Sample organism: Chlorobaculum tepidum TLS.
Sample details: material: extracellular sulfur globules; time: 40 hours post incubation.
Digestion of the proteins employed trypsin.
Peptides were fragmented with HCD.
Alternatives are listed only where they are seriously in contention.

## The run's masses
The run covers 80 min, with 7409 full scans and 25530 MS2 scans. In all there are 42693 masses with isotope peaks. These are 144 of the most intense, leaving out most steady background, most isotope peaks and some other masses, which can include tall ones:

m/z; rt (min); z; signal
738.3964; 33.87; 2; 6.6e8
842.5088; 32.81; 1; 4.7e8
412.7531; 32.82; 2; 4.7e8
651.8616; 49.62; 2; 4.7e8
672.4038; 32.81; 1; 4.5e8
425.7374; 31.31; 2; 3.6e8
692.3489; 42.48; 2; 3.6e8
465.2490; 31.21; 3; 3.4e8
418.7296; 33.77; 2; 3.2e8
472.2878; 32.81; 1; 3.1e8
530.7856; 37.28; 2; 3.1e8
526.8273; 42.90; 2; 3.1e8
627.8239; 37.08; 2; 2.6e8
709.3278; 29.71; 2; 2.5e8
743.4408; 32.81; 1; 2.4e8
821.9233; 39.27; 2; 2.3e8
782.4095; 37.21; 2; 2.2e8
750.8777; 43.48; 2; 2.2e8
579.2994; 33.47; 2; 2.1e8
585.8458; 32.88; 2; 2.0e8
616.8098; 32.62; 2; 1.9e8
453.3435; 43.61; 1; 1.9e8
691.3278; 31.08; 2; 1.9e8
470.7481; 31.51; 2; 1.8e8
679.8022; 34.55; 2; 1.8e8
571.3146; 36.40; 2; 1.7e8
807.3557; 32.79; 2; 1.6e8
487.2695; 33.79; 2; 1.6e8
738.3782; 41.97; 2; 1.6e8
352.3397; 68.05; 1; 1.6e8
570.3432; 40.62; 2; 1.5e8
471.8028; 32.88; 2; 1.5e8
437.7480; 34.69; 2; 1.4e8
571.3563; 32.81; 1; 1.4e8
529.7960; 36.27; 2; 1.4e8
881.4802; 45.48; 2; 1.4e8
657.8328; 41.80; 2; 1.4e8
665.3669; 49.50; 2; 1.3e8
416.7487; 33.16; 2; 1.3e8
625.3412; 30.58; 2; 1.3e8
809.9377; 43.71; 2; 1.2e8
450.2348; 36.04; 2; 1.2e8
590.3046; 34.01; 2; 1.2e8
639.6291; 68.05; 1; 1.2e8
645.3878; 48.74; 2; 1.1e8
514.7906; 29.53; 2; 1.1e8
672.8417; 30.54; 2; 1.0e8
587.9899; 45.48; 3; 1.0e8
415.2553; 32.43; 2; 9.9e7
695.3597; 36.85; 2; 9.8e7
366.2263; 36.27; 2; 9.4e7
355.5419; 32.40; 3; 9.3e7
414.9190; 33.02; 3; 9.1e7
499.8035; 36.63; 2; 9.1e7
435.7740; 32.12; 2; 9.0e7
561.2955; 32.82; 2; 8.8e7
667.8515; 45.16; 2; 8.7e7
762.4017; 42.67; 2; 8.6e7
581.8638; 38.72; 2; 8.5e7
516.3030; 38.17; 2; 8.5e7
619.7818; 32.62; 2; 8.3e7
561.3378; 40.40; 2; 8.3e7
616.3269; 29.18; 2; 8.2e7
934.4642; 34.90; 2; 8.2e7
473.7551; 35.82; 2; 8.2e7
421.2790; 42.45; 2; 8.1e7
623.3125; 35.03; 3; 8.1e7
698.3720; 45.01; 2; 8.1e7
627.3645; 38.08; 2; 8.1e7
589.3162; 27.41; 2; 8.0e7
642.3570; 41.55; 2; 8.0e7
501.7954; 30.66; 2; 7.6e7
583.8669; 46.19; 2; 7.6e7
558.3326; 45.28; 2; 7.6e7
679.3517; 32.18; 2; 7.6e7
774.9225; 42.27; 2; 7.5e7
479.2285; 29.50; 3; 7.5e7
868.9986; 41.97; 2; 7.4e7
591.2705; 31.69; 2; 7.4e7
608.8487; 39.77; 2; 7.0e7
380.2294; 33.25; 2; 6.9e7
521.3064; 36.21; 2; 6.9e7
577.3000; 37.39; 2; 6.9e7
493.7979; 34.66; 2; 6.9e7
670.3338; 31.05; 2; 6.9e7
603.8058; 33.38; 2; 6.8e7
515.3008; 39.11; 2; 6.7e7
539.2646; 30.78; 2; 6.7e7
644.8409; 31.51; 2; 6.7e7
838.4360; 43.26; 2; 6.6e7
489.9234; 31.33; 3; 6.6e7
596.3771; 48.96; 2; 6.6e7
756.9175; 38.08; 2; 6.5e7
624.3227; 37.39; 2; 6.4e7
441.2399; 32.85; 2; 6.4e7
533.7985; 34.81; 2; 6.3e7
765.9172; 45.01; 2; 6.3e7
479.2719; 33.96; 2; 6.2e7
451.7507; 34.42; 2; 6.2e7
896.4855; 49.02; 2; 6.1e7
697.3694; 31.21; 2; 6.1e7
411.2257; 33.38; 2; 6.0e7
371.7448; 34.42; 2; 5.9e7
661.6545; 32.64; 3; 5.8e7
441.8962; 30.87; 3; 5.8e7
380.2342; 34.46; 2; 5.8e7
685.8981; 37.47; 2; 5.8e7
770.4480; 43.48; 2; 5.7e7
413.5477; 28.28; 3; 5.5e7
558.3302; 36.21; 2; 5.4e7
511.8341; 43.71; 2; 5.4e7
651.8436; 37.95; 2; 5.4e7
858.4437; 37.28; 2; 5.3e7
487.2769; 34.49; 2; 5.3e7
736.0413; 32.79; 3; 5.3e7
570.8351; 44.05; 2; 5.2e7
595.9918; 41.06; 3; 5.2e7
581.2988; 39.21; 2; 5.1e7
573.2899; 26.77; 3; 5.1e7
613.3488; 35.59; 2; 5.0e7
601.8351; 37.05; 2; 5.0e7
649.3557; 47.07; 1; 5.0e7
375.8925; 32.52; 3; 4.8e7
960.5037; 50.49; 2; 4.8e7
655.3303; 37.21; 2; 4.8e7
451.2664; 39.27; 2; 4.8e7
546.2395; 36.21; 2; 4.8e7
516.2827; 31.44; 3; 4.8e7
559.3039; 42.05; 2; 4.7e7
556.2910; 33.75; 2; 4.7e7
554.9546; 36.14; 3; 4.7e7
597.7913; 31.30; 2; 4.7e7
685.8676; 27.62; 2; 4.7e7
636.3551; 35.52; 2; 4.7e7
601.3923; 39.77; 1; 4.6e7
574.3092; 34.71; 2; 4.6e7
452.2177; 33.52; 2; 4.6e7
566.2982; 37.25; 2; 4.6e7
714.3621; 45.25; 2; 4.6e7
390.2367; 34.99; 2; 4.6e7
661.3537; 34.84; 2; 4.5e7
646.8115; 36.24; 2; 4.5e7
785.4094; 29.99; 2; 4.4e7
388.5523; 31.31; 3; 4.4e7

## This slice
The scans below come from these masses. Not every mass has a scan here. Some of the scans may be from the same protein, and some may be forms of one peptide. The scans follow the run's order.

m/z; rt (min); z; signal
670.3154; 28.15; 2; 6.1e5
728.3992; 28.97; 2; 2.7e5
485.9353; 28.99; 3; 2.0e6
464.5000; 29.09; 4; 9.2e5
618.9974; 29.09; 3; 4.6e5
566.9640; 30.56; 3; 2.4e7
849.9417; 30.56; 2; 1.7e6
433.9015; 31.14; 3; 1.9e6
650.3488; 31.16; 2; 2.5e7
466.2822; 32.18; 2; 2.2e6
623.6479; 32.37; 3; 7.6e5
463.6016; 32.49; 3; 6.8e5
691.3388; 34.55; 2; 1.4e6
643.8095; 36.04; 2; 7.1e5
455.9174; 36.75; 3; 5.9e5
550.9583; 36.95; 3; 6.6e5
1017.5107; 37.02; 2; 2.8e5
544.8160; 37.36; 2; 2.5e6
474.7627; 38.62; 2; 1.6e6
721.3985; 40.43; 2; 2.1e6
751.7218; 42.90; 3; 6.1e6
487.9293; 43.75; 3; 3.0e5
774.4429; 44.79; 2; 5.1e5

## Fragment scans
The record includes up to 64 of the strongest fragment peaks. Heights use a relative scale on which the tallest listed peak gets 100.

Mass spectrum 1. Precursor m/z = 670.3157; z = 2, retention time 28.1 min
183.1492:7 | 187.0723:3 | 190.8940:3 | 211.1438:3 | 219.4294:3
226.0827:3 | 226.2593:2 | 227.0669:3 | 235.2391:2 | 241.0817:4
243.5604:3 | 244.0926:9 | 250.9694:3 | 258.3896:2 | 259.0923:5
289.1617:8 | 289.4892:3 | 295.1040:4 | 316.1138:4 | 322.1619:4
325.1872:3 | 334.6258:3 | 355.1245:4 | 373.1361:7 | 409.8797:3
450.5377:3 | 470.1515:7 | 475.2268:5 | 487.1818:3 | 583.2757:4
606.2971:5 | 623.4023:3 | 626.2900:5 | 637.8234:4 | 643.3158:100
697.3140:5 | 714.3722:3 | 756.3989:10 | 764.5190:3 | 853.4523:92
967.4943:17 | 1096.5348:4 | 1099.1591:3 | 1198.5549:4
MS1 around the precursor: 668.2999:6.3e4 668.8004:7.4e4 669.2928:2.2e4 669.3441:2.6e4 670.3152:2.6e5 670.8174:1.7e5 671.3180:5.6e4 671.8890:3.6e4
Fragment assignments: 643.3158 = y7, 853.4523 = y9, 967.4943 = y10, 756.3989 = y8, 244.0926 = b3, 289.1617 = y3, 183.1492 = internal-PL-CO, 470.1515 = b5-NH3, 373.1361 = b4, 697.3140 = b7, 475.2268 = y5, 259.0923 = internal-EE, 626.2900 = y7-NH3, 322.1619 = y7++, 355.1245 = b4-H2O, 241.0817 = internal-EE-H2O, 1096.5348 = y11, 316.1138 = internal-GEE, 325.1872 = internal-NPL, 211.1438 = internal-PL, 487.1818 = b5, 226.0827 = b3-H2O, 187.0723 = internal-GE
Ranking:
1. GGEENPLPAGEGGR (almost certain)
From: site-specific DNA-methyltransferase (adenine-specific) (CT1729, Q8KBQ5)

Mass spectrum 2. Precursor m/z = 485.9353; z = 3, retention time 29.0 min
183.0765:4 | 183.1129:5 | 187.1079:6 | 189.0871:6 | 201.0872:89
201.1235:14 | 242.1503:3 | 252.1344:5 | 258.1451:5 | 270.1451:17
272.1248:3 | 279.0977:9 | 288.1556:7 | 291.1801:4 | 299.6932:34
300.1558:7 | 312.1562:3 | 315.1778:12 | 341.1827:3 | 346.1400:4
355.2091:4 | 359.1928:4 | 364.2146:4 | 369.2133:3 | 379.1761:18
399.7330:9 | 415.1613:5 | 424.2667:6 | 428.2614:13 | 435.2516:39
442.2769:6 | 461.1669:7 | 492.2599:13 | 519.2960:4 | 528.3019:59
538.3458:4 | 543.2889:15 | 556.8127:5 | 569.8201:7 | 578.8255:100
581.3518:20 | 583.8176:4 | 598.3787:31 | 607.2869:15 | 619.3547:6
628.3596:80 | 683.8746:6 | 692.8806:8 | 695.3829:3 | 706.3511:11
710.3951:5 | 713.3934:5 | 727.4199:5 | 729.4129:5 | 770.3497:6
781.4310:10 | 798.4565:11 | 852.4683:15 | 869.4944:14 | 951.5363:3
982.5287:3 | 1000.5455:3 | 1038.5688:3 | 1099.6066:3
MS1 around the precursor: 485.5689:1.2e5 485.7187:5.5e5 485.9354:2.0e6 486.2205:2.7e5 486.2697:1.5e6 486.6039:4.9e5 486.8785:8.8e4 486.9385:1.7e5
Fragment assignments: 578.8255 = y11++, 201.0872 = b2, 628.3596 = y12++, 528.3019 = y10++, 435.2516 = y8++, 299.6932 = y5++, 598.3787 = y5, 581.3518 = y5-NH3, 270.1451 = internal-VTS-H2O, 852.4683 = y8-NH3, 201.1235 = internal-VT, 869.4944 = y8, 798.4565 = y7, 781.4310 = y7-NH3, 399.7330 = y7++, 692.8806 = y13++, 300.1558 = b3, 569.8201 = y11-H2O++, 288.1556 = internal-VTS, 619.3547 = y12-H2O++, 189.0871 = internal-TS, 187.1079 = internal-SV, 424.2667 = internal-PAVR, 683.8746 = y13-H2O++, 710.3951 = y6-NH3, 258.1451 = internal-SVA, 727.4199 = y6, 183.1129 = internal-VT-H2O, 359.1928 = internal-TSVA, 364.2146 = y6++, 183.0765 = b2-H2O, 519.2960 = y10-H2O++, 291.1801 = y5-NH3++, 355.2091 = y6-H2O++, 1038.5688 = y10-NH3, 951.5363 = y9-NH3, 242.1503 = internal-VAA, 272.1248 = internal-AAE
Ranking:
1. AEVTSVAAEPAVRR (almost certain)
From: Ferrous iron transport protein A (feoA-2, Q8KGB1)

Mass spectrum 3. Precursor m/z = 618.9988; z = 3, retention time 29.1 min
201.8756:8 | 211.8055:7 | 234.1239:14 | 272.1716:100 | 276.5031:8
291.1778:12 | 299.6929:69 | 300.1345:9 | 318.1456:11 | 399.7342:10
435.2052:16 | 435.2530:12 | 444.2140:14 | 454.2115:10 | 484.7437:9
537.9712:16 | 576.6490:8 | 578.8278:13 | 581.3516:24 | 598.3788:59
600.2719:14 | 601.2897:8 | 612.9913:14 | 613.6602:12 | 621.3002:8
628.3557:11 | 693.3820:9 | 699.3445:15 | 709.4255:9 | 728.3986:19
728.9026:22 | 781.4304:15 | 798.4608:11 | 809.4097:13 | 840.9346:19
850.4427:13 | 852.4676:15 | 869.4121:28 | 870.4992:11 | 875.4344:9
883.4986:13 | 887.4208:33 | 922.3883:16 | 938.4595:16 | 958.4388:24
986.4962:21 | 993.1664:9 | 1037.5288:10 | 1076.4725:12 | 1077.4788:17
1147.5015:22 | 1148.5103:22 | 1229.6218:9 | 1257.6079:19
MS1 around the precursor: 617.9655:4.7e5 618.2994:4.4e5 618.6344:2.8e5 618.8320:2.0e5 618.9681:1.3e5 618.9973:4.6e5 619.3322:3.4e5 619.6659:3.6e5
Relative to scan 2, the neutral mass is about 399.19 Da heavier. The peaks in common include that scan's y5, y5++, y7, y7++, y8++, y11++ and y12++. Shifted by that mass: that scan's b2 to 600.2719 (b6 here), b3 to 699.3445 (b7 here).
Fragment assignments: 299.6929 = y5++, 598.3788 = y5, 887.4208 = b9, 869.4121 = b9-H2O, 581.3516 = y5-NH3, 728.9026 = y14++ isotope, 986.4962 = b10, 840.9346 = b17++, 728.3986 = y14++, 1257.6079 = b13, 537.9712 = y15+++, 435.2052 = b9-H2O++, 699.3445 = b7, 781.4304 = y7-NH3, 852.4676 = y8-NH3, 600.2719 = b6, 444.2140 = b9++, 612.9913 = parent-H2O+++, 578.8278 = y11++, 435.2530 = y8++, 291.1778 = y5-NH3++, 798.4608 = y7, 628.3557 = y12++, 399.7342 = y7++, 454.2115 = b5-NH3, 484.7437 = b10-H2O++
Ranking:
1. AGDRAEVTSVAAEPAVRR (highly likely)
From: Ferrous iron transport protein A (feoA-2, Q8KGB1)

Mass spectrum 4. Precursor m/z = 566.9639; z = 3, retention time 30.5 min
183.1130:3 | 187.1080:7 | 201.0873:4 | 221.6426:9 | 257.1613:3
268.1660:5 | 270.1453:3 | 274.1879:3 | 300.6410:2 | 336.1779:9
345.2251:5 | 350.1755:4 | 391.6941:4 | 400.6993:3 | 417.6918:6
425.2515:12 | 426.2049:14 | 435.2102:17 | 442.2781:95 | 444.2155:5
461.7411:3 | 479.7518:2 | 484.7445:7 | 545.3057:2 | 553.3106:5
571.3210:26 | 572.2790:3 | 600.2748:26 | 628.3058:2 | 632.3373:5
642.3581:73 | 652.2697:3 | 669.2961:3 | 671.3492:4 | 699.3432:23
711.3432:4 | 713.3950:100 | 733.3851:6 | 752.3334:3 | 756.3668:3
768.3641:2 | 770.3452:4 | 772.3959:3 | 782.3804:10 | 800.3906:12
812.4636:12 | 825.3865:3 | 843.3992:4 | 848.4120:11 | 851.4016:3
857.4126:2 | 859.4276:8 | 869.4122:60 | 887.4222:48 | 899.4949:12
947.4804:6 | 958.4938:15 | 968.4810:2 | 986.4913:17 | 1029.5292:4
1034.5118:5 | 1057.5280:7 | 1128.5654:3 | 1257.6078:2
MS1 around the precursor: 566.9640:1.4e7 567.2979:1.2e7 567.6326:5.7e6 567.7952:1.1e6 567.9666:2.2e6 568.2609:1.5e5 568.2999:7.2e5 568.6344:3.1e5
Relative to scan 3, this peptide measures about 156.10 Da lighter. Shared peaks include scan 3's b6, b7, b9, b9++, b10 and b13. Moved by the same mass, divided by the ion's charge: scan 3's y5 to 442.2781 (y4 here), y5++ to 221.6426 (y4++ here), y7 to 642.3581 (y6 here).
Fragment assignments: 713.3950 = y7, 442.2781 = y4, 642.3581 = y6, 869.4122 = b9-H2O, 887.4222 = b9, 600.2748 = b6, 571.3210 = y5, 699.3432 = b7, 986.4913 = b10, 435.2102 = b9-H2O++, 958.4938 = a10, 425.2515 = y4-NH3, 812.4636 = y8, 899.4949 = y9, 800.3906 = b8, 782.3804 = b8-H2O, 221.6426 = y4++, 859.4276 = a9, 1057.5280 = b11, 484.7445 = b10-H2O++, 187.1080 = internal-SV, 553.3106 = y5-H2O, 444.2155 = b9++, 345.2251 = y3, 268.1660 = internal-PAV, 201.0873 = internal-AE, 391.6941 = b8-H2O++, 671.3492 = a7, 1029.5292 = a11, 350.1755 = b7++, 1128.5654 = b12, 400.6993 = b8++, 772.3959 = a8, 257.1613 = y2-NH3, 274.1879 = y2, 572.2790 = a6, 968.4810 = b10-H2O, 1257.6078 = b13, 300.6410 = b6++
Ranking:
1. AGDRAEVTSVAAEPAVR (almost certain)
From: Ferrous iron transport protein A (feoA-2, Q8KGB1)

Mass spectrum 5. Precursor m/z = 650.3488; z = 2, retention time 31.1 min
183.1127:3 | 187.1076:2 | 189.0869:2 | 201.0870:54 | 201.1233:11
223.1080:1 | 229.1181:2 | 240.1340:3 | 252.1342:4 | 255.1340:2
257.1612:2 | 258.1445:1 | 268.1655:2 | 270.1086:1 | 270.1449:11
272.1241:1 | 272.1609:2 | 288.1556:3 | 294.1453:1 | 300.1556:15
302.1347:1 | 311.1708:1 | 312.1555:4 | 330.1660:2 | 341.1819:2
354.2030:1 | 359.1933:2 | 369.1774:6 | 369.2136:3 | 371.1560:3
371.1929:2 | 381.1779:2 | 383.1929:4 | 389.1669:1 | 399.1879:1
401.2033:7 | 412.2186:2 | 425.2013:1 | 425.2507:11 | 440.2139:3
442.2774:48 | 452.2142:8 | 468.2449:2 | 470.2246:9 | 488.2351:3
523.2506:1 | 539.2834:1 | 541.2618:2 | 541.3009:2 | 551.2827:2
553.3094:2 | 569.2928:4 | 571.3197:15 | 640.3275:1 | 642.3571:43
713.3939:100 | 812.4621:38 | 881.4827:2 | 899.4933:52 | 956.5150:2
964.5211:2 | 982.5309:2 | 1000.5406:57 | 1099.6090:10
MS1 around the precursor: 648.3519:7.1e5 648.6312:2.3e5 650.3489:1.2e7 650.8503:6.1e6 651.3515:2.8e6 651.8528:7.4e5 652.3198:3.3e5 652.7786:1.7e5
Compared with scan 2, the neutral mass is about 156.10 Da lighter. Shared peaks include that scan's b2 and b3. Shifted by that mass: scan 2's y5 to 442.2774 (y4 here), y6 to 571.3197 (y5 here), y7 to 642.3571 (y6 here), y8 to 713.3939 (y7 here).
Fragment assignments: 713.3939 = y7, 1000.5406 = y10, 201.0870 = b2, 899.4933 = y9, 442.2774 = y4, 642.3571 = y6, 812.4621 = y8, 571.3197 = y5, 300.1556 = b3, 201.1233 = internal-VT, 270.1449 = internal-VTS-H2O, 425.2507 = y4-NH3, 1099.6090 = y11, 470.2246 = b5-H2O, 401.2033 = b4, 369.1774 = internal-AAEP, 569.2928 = b6-H2O, 383.1929 = b4-H2O, 312.1555 = internal-EVT-H2O, 288.1556 = internal-VTS, 183.1127 = internal-VT-H2O, 488.2351 = b5, 240.1340 = internal-SVA-H2O, 982.5309 = y10-H2O, 229.1181 = internal-EV, 272.1609 = a3, 553.3094 = y5-H2O, 359.1933 = internal-TSVA, 371.1929 = internal-VAAE, 257.1612 = y2-NH3, 189.0869 = internal-TS, 268.1655 = internal-PAV, 541.3009 = y11-H2O++, 187.1076 = internal-SV, 881.4827 = y9-H2O, 330.1660 = internal-EVT, 258.1445 = internal-SVA, 272.1241 = internal-AAE, 640.3275 = b7-H2O
Ranking:
1. AEVTSVAAEPAVR (almost certain)
From: Ferrous iron transport protein A (feoA-2, Q8KGB1)

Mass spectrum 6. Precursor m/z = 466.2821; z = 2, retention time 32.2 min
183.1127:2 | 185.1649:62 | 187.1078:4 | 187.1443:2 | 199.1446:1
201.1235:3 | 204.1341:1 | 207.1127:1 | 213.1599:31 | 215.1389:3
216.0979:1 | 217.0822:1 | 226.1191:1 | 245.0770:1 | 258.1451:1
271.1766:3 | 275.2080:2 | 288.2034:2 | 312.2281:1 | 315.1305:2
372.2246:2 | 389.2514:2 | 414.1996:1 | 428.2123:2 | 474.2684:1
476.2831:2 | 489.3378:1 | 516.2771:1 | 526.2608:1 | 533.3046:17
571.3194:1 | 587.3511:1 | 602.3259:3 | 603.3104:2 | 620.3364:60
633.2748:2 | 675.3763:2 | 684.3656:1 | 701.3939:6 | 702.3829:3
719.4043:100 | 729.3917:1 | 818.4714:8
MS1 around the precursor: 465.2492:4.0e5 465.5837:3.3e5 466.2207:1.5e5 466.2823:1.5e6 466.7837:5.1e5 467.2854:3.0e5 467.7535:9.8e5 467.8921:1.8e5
Fragment assignments: 719.4043 = y7, 185.1649 = a2, 620.3364 = y6, 213.1599 = b2, 533.3046 = y5, 818.4714 = y8, 701.3939 = y7-H2O, 187.1078 = internal-VS, 602.3259 = y6-H2O, 271.1766 = y2-NH3, 215.1389 = internal-TL, 702.3829 = y7-NH3, 476.2831 = y4, 288.2034 = y2, 603.3104 = y6-NH3, 187.1443 = internal-TL-CO, 389.2514 = y3, 372.2246 = y3-NH3, 312.2281 = b3, 199.1446 = internal-VV, 516.2771 = y5-NH3
Ranking:
1. LVVSGSTLR (almost certain)
From: site-specific DNA-methyltransferase (adenine-specific) (CT1729, Q8KBQ5)

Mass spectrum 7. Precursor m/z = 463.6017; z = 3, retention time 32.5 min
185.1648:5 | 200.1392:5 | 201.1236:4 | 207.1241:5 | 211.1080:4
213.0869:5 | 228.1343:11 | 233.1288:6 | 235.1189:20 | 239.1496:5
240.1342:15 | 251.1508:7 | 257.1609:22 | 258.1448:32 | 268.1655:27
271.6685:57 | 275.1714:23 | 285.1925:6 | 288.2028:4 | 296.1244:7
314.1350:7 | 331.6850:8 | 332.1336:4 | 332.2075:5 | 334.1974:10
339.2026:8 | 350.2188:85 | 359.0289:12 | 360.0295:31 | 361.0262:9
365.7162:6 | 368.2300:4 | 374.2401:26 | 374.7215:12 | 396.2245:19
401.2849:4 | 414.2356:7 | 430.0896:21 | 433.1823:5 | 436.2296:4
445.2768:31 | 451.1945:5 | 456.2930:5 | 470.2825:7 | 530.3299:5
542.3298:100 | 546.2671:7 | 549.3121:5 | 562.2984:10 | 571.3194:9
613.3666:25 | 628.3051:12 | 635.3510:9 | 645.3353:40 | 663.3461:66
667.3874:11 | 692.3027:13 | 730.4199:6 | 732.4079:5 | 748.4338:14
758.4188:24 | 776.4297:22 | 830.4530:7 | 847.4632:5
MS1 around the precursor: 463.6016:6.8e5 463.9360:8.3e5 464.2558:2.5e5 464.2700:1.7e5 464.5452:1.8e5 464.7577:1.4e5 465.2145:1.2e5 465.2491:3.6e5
Fragment assignments: 542.3298 = y5, 350.2188 = b3, 663.3461 = b6, 271.6685 = y5++, 645.3353 = b6-H2O, 258.1448 = y2-NH3, 445.2768 = y4, 268.1655 = internal-PAV, 374.2401 = y3, 613.3666 = y6, 758.4188 = b7-H2O, 275.1714 = y2, 776.4297 = b7, 257.1609 = y2-H2O, 235.1189 = internal-HP, 396.2245 = internal-PAVQ, 240.1342 = internal-APA, 748.4338 = a7, 228.1343 = internal-VQ, 562.2984 = b5, 635.3510 = a6, 339.2026 = internal-APAV, 314.1350 = internal-PDT, 296.1244 = internal-PDT-H2O, 251.1508 = internal-LH, 200.1392 = internal-VQ-CO, 213.0869 = internal-PD, 847.4632 = b8, 332.2075 = b3-H2O, 185.1648 = a2, 207.1241 = internal-HP-CO, 451.1945 = internal-HPDT
Ranking:
1. VLHPDTIAPAVQK (almost certain)
From: Aspartokinase (lysC, Q8KG73)

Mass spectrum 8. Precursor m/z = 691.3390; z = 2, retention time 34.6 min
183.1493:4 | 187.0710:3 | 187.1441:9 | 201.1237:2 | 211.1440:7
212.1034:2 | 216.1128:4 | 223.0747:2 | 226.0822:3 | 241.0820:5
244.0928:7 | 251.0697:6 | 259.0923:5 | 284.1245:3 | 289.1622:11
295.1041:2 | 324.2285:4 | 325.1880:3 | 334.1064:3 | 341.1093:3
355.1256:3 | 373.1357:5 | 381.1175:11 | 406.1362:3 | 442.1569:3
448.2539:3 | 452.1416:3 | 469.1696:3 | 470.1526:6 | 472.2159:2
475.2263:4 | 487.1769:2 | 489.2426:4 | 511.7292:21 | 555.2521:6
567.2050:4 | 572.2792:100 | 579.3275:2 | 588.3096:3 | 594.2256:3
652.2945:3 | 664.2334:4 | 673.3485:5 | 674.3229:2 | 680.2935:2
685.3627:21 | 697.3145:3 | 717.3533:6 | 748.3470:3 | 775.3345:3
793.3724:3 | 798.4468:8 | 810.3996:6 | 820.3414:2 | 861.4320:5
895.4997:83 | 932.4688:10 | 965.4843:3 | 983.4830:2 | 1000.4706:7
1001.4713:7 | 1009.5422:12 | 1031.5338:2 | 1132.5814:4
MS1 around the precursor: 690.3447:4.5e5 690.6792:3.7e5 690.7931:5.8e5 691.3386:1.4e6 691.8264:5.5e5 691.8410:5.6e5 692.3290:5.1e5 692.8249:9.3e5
Fragment assignments: 572.2792 = y6, 895.4997 = y9, 685.3627 = y7, 1009.5422 = y10, 289.1622 = y3, 798.4468 = y8, 211.1440 = internal-PL, 244.0928 = b3, 810.3996 = b8, 555.2521 = y6-NH3, 470.1526 = b5-NH3, 373.1357 = b4, 259.0923 = internal-EE, 241.0820 = internal-EE-H2O, 567.2050 = b6-NH3, 183.1493 = internal-PL-CO, 324.2285 = internal-PLL, 475.2263 = y5, 325.1880 = internal-NPL, 355.1256 = b4-H2O, 284.1245 = internal-PGE, 697.3145 = b7, 793.3724 = b8-NH3, 226.0822 = b3-H2O, 469.1696 = b5-H2O, 187.0710 = internal-GE, 448.2539 = y9++, 487.1769 = b5, 680.2935 = b7-NH3, 212.1034 = internal-NP
Ranking:
1. GGEENPLLPGEGGR (almost certain)
From: site-specific DNA-methyltransferase (adenine-specific) (CT1729, Q8KBQ5)

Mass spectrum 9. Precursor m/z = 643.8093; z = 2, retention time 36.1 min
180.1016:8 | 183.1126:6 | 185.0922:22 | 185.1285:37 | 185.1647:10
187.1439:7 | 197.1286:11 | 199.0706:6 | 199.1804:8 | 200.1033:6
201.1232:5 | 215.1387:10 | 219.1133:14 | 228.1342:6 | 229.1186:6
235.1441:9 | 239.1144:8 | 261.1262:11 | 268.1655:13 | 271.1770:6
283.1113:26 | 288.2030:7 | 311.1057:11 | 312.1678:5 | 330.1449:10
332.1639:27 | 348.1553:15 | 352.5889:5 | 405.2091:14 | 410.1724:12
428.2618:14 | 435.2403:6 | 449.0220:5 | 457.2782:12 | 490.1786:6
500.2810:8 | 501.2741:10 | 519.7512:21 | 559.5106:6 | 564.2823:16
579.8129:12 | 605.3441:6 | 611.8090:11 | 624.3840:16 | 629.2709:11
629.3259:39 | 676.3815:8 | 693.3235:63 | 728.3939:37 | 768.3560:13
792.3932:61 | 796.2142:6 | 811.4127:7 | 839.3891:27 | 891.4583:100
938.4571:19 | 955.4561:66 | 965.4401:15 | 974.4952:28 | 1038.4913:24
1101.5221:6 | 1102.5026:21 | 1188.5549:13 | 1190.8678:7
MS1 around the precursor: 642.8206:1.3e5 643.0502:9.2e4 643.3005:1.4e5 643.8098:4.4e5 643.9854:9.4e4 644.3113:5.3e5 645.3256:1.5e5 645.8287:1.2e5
Fragment assignments: 891.4583 = y7-CH4SO, 955.4561 = y7, 693.3235 = y5, 792.3932 = y6, 629.3259 = y5-CH4SO, 185.1285 = b2, 728.3939 = y6-CH4SO, 332.1639 = b3, 1038.4913 = y8-CH4SO, 564.2823 = y4, 268.1655 = b3-CH4SO, 410.1724 = internal-M[Oxidation]YV, 611.8090 = parent-CH4SO++, 500.2810 = y4-CH4SO, 288.2030 = y2, 435.2403 = y3, 271.1770 = y2-NH3
Ranking:
1. ALM[Oxidation]YVEEM[Oxidation]LR (almost certain)
From: NAD-dependent epimerase/dehydratase domain-containing protein (CT0189, Q8KFY1)

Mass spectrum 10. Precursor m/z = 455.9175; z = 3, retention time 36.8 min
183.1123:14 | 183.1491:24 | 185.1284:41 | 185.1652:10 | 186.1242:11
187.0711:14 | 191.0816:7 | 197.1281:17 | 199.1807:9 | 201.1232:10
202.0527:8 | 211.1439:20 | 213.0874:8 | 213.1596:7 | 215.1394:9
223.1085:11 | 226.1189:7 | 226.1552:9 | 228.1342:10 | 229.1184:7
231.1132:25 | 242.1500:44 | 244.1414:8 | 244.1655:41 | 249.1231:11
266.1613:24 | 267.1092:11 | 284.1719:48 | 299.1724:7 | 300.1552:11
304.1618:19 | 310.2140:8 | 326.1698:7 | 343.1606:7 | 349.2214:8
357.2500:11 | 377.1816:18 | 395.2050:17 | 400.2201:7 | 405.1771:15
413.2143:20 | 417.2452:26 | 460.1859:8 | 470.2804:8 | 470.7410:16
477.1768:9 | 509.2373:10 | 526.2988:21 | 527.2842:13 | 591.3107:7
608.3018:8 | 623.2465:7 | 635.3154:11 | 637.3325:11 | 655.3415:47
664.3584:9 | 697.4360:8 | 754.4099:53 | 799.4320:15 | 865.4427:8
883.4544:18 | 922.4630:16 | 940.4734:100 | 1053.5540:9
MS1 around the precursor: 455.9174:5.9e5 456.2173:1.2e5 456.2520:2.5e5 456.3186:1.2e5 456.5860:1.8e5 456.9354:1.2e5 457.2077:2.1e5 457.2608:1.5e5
Fragment assignments: 940.4734 = y8, 754.4099 = y6, 284.1719 = y2, 655.3415 = y5, 242.1500 = b3, 185.1284 = b2, 266.1613 = y2-H2O, 526.2988 = y4, 413.2143 = y3, 883.4544 = y7, 395.2050 = y3-H2O, 470.7410 = y8++, 922.4630 = y8-H2O, 187.0711 = internal-GE, 527.2842 = y9++, 300.1552 = internal-LGE, 637.3325 = y5-H2O, 267.1092 = internal-EH, 509.2373 = internal-EIEH, 201.1232 = internal-EV-CO, 1053.5540 = y9, 865.4427 = y7-H2O, 591.3107 = y11++, 229.1184 = internal-EV, 299.1724 = internal-GALG
Ranking:
1. ALGALGEVEIEHK (almost certain)
From: Aspartokinase (lysC, Q8KG73)

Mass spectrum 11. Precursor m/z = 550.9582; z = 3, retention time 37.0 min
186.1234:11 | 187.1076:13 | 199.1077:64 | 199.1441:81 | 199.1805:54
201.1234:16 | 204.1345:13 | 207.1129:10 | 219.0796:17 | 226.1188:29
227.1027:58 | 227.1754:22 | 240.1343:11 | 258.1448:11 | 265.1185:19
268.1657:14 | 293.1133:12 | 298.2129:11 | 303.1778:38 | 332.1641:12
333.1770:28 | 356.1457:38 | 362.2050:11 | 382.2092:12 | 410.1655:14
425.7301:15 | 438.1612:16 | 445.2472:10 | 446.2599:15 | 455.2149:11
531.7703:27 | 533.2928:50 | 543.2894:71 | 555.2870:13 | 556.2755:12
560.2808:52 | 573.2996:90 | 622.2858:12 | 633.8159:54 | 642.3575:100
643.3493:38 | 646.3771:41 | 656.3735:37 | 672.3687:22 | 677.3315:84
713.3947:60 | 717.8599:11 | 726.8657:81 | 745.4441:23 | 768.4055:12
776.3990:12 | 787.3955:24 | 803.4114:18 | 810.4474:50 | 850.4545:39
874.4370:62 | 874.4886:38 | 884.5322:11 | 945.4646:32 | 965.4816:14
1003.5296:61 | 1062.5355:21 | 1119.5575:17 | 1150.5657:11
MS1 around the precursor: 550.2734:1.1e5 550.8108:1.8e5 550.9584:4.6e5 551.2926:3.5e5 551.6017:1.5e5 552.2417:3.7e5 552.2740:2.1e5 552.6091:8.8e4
Fragment assignments: 642.3575 = y5, 677.3315 = y12++, 199.1441 = b2, 726.8657 = y13++, 713.3947 = y6, 633.8159 = y11++, 560.2808 = y10++, 850.4545 = y7, 303.1778 = y2, 531.7703 = y9++, 1062.5355 = y9, 1119.5575 = y10, 425.7301 = y7++, 965.4816 = y8, 776.3990 = y14++, 717.8599 = y13-H2O++, 298.2129 = b3
Ranking:
1. VVVSFGPDHAPLEQR (almost certain)
From: site-specific DNA-methyltransferase (adenine-specific) (CT1729, Q8KBQ5)
Likely also present: LIAM[Oxidation]LPEAAR (2+, m/z 550.81): 227.1754 = b2, 445.2472 = b4, 543.2894 = y5, 656.3735 = y6, 803.4114 = y7

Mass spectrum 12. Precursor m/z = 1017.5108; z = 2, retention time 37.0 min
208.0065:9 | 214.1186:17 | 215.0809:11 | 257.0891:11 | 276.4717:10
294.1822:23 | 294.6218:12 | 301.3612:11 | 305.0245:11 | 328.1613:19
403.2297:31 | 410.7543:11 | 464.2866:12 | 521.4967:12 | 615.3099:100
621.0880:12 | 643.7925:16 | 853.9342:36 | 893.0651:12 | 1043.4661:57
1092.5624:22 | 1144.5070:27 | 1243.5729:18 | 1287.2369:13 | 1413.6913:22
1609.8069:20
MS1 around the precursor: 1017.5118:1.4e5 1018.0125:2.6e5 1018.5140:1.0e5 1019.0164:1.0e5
Fragment assignments: 615.3099 = y6, 1043.4661 = y10, 853.9342 = y17++, 403.2297 = y4, 1144.5070 = y11, 294.1822 = internal-PPV, 1413.6913 = y14, 1609.8069 = y16, 328.1613 = b3, 1243.5729 = y12, 214.1186 = b2, 464.2866 = internal-PPVGL
Ranking:
1. VNNPPVGLVTPDTDPDAGQK (highly likely)
From: site-specific DNA-methyltransferase (adenine-specific) (CT1729, Q8KBQ5)

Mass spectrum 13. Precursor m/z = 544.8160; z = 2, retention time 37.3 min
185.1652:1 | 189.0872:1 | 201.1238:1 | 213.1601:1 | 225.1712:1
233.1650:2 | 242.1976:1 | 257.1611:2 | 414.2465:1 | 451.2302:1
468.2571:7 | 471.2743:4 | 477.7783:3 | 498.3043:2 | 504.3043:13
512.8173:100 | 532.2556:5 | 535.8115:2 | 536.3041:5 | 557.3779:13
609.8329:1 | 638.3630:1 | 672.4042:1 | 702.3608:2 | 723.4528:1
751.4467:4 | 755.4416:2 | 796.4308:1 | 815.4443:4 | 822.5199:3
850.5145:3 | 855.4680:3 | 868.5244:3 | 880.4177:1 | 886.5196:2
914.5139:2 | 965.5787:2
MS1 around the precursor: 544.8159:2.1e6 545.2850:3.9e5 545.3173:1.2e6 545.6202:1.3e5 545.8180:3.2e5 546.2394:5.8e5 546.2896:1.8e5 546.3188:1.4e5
Fragment assignments: 512.8173 = parent-CH4SO++, 557.3779 = y5, 468.2571 = b4-CH4SO, 532.2556 = b4, 536.3041 = parent-NH3++, 751.4467 = b7-CH4SO, 815.4443 = b7, 850.5145 = b8-CH4SO, 868.5244 = y8-CH4SO, 257.1611 = y2-NH3, 914.5139 = b8, 755.4416 = y7-CH4SO, 702.3608 = b6, 535.8115 = parent-H2O++, 886.5196 = a8, 638.3630 = b6-CH4SO, 242.1976 = a2, 672.4042 = y6
Ranking:
1. RLM[Oxidation]DLGLVR (almost certain)
From: Ferrous iron transport protein A (feoA-2, Q8KGB1)

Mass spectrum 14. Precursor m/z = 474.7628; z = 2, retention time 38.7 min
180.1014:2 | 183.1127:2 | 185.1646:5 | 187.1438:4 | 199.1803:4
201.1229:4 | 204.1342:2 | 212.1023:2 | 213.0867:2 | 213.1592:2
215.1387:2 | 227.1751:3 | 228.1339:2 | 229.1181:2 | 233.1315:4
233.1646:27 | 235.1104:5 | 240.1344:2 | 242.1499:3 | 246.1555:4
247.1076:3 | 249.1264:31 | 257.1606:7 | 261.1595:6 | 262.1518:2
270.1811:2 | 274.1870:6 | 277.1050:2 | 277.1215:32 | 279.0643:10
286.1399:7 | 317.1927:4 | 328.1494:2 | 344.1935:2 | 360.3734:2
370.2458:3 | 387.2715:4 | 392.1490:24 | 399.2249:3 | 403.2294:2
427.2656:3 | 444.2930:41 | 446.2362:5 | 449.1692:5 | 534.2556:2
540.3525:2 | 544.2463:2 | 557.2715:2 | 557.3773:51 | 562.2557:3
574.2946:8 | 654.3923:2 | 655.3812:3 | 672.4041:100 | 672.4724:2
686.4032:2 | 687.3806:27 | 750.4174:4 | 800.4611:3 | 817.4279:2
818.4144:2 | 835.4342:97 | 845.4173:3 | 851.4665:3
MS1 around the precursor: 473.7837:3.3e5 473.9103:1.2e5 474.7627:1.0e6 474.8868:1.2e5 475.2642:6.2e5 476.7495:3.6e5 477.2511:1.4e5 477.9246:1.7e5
Compared with scan 13, the neutral mass is about 140.11 Da lighter. Recurring here: scan 13's y5 and y6. Shifted by that mass: scan 13's b4 to 392.1490 (b3 here), b6 to 562.2557 (b5 here).
Fragment assignments: 672.4041 = y6, 835.4342 = y7, 557.3773 = y5, 444.2930 = y4, 277.1215 = b2, 249.1264 = a2, 392.1490 = b3, 279.0643 = internal-M[Dioxidation]D, 257.1606 = y2-NH3, 286.1399 = internal-DLG, 274.1870 = y2, 185.1646 = internal-LV-CO, 449.1692 = internal-M[Dioxidation]DLG, 387.2715 = y3, 201.1229 = internal-DL-CO, 427.2656 = y4-NH3, 370.2458 = y3-NH3, 655.3812 = y6-NH3, 562.2557 = b5, 399.2249 = internal-DLGL, 817.4279 = y7-H2O, 540.3525 = y5-NH3, 654.3923 = y6-H2O, 229.1181 = internal-DL, 818.4144 = y7-NH3, 544.2463 = b5-H2O, 534.2556 = a5, 213.1592 = internal-LV, 270.1811 = internal-GLV
Ranking:
1. LM[Dioxidation]DLGLVR (highly likely)
From: Ferrous iron transport protein A (feoA-2, Q8KGB1)

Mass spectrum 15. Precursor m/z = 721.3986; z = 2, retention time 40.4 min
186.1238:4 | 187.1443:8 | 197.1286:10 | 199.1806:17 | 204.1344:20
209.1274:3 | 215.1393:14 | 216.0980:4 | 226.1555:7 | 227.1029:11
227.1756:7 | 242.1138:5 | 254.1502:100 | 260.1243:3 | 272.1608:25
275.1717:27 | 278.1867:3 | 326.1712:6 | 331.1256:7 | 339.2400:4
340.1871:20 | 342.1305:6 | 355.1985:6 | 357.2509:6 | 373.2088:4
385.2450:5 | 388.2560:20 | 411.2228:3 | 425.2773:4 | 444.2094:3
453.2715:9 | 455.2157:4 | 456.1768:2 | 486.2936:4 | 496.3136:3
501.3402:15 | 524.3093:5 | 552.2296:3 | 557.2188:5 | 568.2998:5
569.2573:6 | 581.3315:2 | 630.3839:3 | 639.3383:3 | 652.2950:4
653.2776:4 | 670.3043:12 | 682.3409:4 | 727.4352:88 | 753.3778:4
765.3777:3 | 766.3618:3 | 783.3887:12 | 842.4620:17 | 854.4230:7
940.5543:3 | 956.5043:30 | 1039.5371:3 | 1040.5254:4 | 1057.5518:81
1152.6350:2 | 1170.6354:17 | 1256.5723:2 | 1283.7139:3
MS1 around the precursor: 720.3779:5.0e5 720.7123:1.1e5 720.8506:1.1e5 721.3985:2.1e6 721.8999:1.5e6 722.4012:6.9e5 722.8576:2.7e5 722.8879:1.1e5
Fragment assignments: 254.1502 = b3-H2O, 727.4352 = y7, 1057.5518 = y10, 956.5043 = y9, 275.1717 = y3, 272.1608 = b3, 388.2560 = y4, 340.1871 = internal-PEL, 204.1344 = y2, 842.4620 = y8, 199.1806 = internal-LI-CO, 1170.6354 = y11, 501.3402 = y5, 215.1393 = internal-TL, 227.1029 = internal-PE, 197.1286 = internal-TL-H2O, 453.2715 = internal-PELL, 187.1443 = internal-TL-CO, 331.1256 = internal-TND, 227.1756 = internal-LI, 342.1305 = internal-DPE, 357.2509 = a4, 385.2450 = b4, 524.3093 = internal-PELLA, 455.2157 = internal-DPEL, 1040.5254 = y10-NH3, 216.0980 = internal-TN, 186.1238 = y2-H2O, 486.2936 = b5, 1283.7139 = y12, 444.2094 = internal-ITND, 630.3839 = y6, 1039.5371 = y10-H2O, 581.3315 = internal-PELLAG, 1152.6350 = y11-H2O
Ranking:
1. GTLITNDPELLAGK (almost certain)
From: Aspartokinase (lysC, Q8KG73)

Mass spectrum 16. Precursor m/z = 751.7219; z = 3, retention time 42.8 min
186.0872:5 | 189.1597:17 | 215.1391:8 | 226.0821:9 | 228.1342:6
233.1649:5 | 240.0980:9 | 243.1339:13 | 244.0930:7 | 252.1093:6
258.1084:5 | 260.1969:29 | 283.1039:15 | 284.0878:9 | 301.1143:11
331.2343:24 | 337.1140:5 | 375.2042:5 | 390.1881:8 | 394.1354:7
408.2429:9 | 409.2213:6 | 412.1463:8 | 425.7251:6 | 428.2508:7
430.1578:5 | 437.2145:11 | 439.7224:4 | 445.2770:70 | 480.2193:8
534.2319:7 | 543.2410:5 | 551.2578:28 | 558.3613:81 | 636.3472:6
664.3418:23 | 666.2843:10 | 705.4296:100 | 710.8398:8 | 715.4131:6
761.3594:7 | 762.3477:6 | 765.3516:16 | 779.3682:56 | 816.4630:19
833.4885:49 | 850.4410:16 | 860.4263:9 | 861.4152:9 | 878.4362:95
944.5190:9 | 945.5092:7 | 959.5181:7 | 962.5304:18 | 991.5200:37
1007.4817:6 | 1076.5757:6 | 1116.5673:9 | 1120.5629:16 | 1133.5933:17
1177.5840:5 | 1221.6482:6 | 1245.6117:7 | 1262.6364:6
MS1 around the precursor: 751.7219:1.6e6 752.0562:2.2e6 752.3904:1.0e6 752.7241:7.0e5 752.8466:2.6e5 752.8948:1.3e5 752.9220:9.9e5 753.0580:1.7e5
Fragment assignments: 779.3682 = y7, 390.1881 = y7++, 761.3594 = y7-H2O, 762.3477 = y7-NH3, 233.1649 = a2
Ranking:
1. FLVAGMIEVGMGRLEEGAFAR (about even)
From: tRNA pseudouridine synthase A (truA, Q8KDR7), if the peptide is right

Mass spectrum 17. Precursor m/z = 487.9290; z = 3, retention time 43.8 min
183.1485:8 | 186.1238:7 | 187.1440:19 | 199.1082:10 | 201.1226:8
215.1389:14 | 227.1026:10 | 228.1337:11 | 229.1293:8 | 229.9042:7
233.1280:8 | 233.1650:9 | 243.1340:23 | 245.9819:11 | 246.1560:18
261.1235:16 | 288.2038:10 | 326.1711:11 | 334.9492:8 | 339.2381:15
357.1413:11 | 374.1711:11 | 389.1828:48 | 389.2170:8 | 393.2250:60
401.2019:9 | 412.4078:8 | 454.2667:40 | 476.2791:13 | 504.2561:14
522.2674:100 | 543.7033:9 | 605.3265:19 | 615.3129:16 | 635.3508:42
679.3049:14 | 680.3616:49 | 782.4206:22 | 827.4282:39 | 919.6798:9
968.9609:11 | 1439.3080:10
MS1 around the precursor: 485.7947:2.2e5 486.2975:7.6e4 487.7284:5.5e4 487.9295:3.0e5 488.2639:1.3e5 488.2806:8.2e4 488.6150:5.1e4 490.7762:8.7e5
Fragment assignments: 522.2674 = y4, 393.2250 = y3, 680.3616 = b6, 635.3508 = y5, 454.2667 = b4, 827.4282 = b7, 243.1340 = internal-LE, 782.4206 = y6, 246.1560 = y2, 339.2381 = b3, 215.1389 = internal-LE-CO, 504.2561 = y4-H2O, 374.1711 = internal-PEF, 326.1711 = internal-PLD, 227.1026 = internal-PE, 199.1082 = internal-PE-CO, 229.1293 = y2-NH3
Ranking:
1. KPLDPEFLEFAR (almost certain)
From: site-specific DNA-methyltransferase (adenine-specific) (CT1729, Q8KBQ5)

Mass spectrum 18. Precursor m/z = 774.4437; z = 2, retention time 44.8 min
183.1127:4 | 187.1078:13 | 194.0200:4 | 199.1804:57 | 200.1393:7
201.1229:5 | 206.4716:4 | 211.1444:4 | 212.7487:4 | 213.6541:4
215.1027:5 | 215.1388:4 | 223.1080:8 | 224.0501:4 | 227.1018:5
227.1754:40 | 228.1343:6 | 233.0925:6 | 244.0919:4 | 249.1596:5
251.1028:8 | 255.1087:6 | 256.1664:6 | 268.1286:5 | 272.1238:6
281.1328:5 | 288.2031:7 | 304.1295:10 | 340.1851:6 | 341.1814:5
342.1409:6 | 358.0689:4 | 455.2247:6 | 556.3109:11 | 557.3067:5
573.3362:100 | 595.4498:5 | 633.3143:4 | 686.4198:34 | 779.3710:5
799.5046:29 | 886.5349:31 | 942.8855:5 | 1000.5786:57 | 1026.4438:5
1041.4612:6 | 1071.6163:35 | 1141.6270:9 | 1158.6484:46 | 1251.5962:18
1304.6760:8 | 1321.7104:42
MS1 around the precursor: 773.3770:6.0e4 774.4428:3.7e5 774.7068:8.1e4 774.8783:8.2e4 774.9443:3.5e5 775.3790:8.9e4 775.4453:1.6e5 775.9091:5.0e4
Fragment assignments: 573.3362 = y5, 1000.5786 = y9, 199.1804 = a2, 1158.6484 = y11, 1321.7104 = y12, 227.1754 = b2, 1071.6163 = y10, 686.4198 = y6, 886.5349 = y8, 799.5046 = y7, 556.3109 = y5-NH3, 1141.6270 = b11-H2O, 1304.6760 = y12-NH3, 251.1028 = internal-YS, 223.1080 = internal-YS-CO, 288.2031 = y2, 233.0925 = internal-YS-H2O, 201.1229 = internal-SL, 215.1388 = internal-TI, 211.1444 = internal-LP, 183.1127 = internal-SL-H2O
Ranking:
1. LIYSANSLLPSTIR (almost certain)
From: tRNA pseudouridine synthase A (truA, Q8KDR7)

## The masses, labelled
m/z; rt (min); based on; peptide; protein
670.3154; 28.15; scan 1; GGEENPLPAGEGGR; site-specific DNA-methyltransferase (adenine-specific) (Q8KBQ5)
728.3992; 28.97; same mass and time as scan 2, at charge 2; AEVTSVAAEPAVRR; feoA-2
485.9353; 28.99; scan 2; AEVTSVAAEPAVRR; feoA-2
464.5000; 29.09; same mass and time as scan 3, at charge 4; AGDRAEVTSVAAEPAVRR; feoA-2
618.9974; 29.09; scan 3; AGDRAEVTSVAAEPAVRR; feoA-2
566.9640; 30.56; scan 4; AGDRAEVTSVAAEPAVR; feoA-2
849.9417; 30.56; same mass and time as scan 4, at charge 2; AGDRAEVTSVAAEPAVR; feoA-2
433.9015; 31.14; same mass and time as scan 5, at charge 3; AEVTSVAAEPAVR; feoA-2
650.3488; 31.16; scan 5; AEVTSVAAEPAVR; feoA-2
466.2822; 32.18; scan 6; LVVSGSTLR; site-specific DNA-methyltransferase (adenine-specific) (Q8KBQ5)
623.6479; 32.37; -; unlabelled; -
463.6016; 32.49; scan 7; VLHPDTIAPAVQK; lysC
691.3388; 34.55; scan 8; GGEENPLLPGEGGR; site-specific DNA-methyltransferase (adenine-specific) (Q8KBQ5)
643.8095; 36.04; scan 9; ALM[Oxidation]YVEEM[Oxidation]LR; NAD-dependent epimerase/dehydratase domain-containing protein (Q8KFY1)
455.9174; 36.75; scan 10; ALGALGEVEIEHK; lysC
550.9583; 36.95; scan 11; VVVSFGPDHAPLEQR; site-specific DNA-methyltransferase (adenine-specific) (Q8KBQ5)
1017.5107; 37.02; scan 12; VNNPPVGLVTPDTDPDAGQK; site-specific DNA-methyltransferase (adenine-specific) (Q8KBQ5)
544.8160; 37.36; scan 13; RLM[Oxidation]DLGLVR; feoA-2
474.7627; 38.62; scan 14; LM[Dioxidation]DLGLVR; feoA-2
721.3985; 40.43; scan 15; GTLITNDPELLAGK; lysC
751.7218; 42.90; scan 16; FLVAGMIEVGMGRLEEGAFAR (only a guess); truA, if the peptide is right
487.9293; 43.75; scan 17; KPLDPEFLEFAR; site-specific DNA-methyltransferase (adenine-specific) (Q8KBQ5)
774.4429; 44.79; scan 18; LIYSANSLLPSTIR; truA

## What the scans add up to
- Scans 1, 6, 8, 11, 12 and 17: 6 peptides of site-specific DNA-methyltransferase (adenine-specific) (CT1729, Q8KBQ5). These scans cover residues 25-44, 363-371, 486-499, 687-700, 707-718 and 911-925 of its 1122 residues.
- Scans 2, 3, 4, 5, 13 and 14: 6 peptides of Ferrous iron transport protein A (feoA-2, Q8KGB1). These scans cover residues 8-34 of its 97 residues.
- Scans 7, 10 and 15: 3 peptides of Aspartokinase (lysC, Q8KG73). These scans cover residues 267-279, 295-308 and 380-392 of its 470 residues.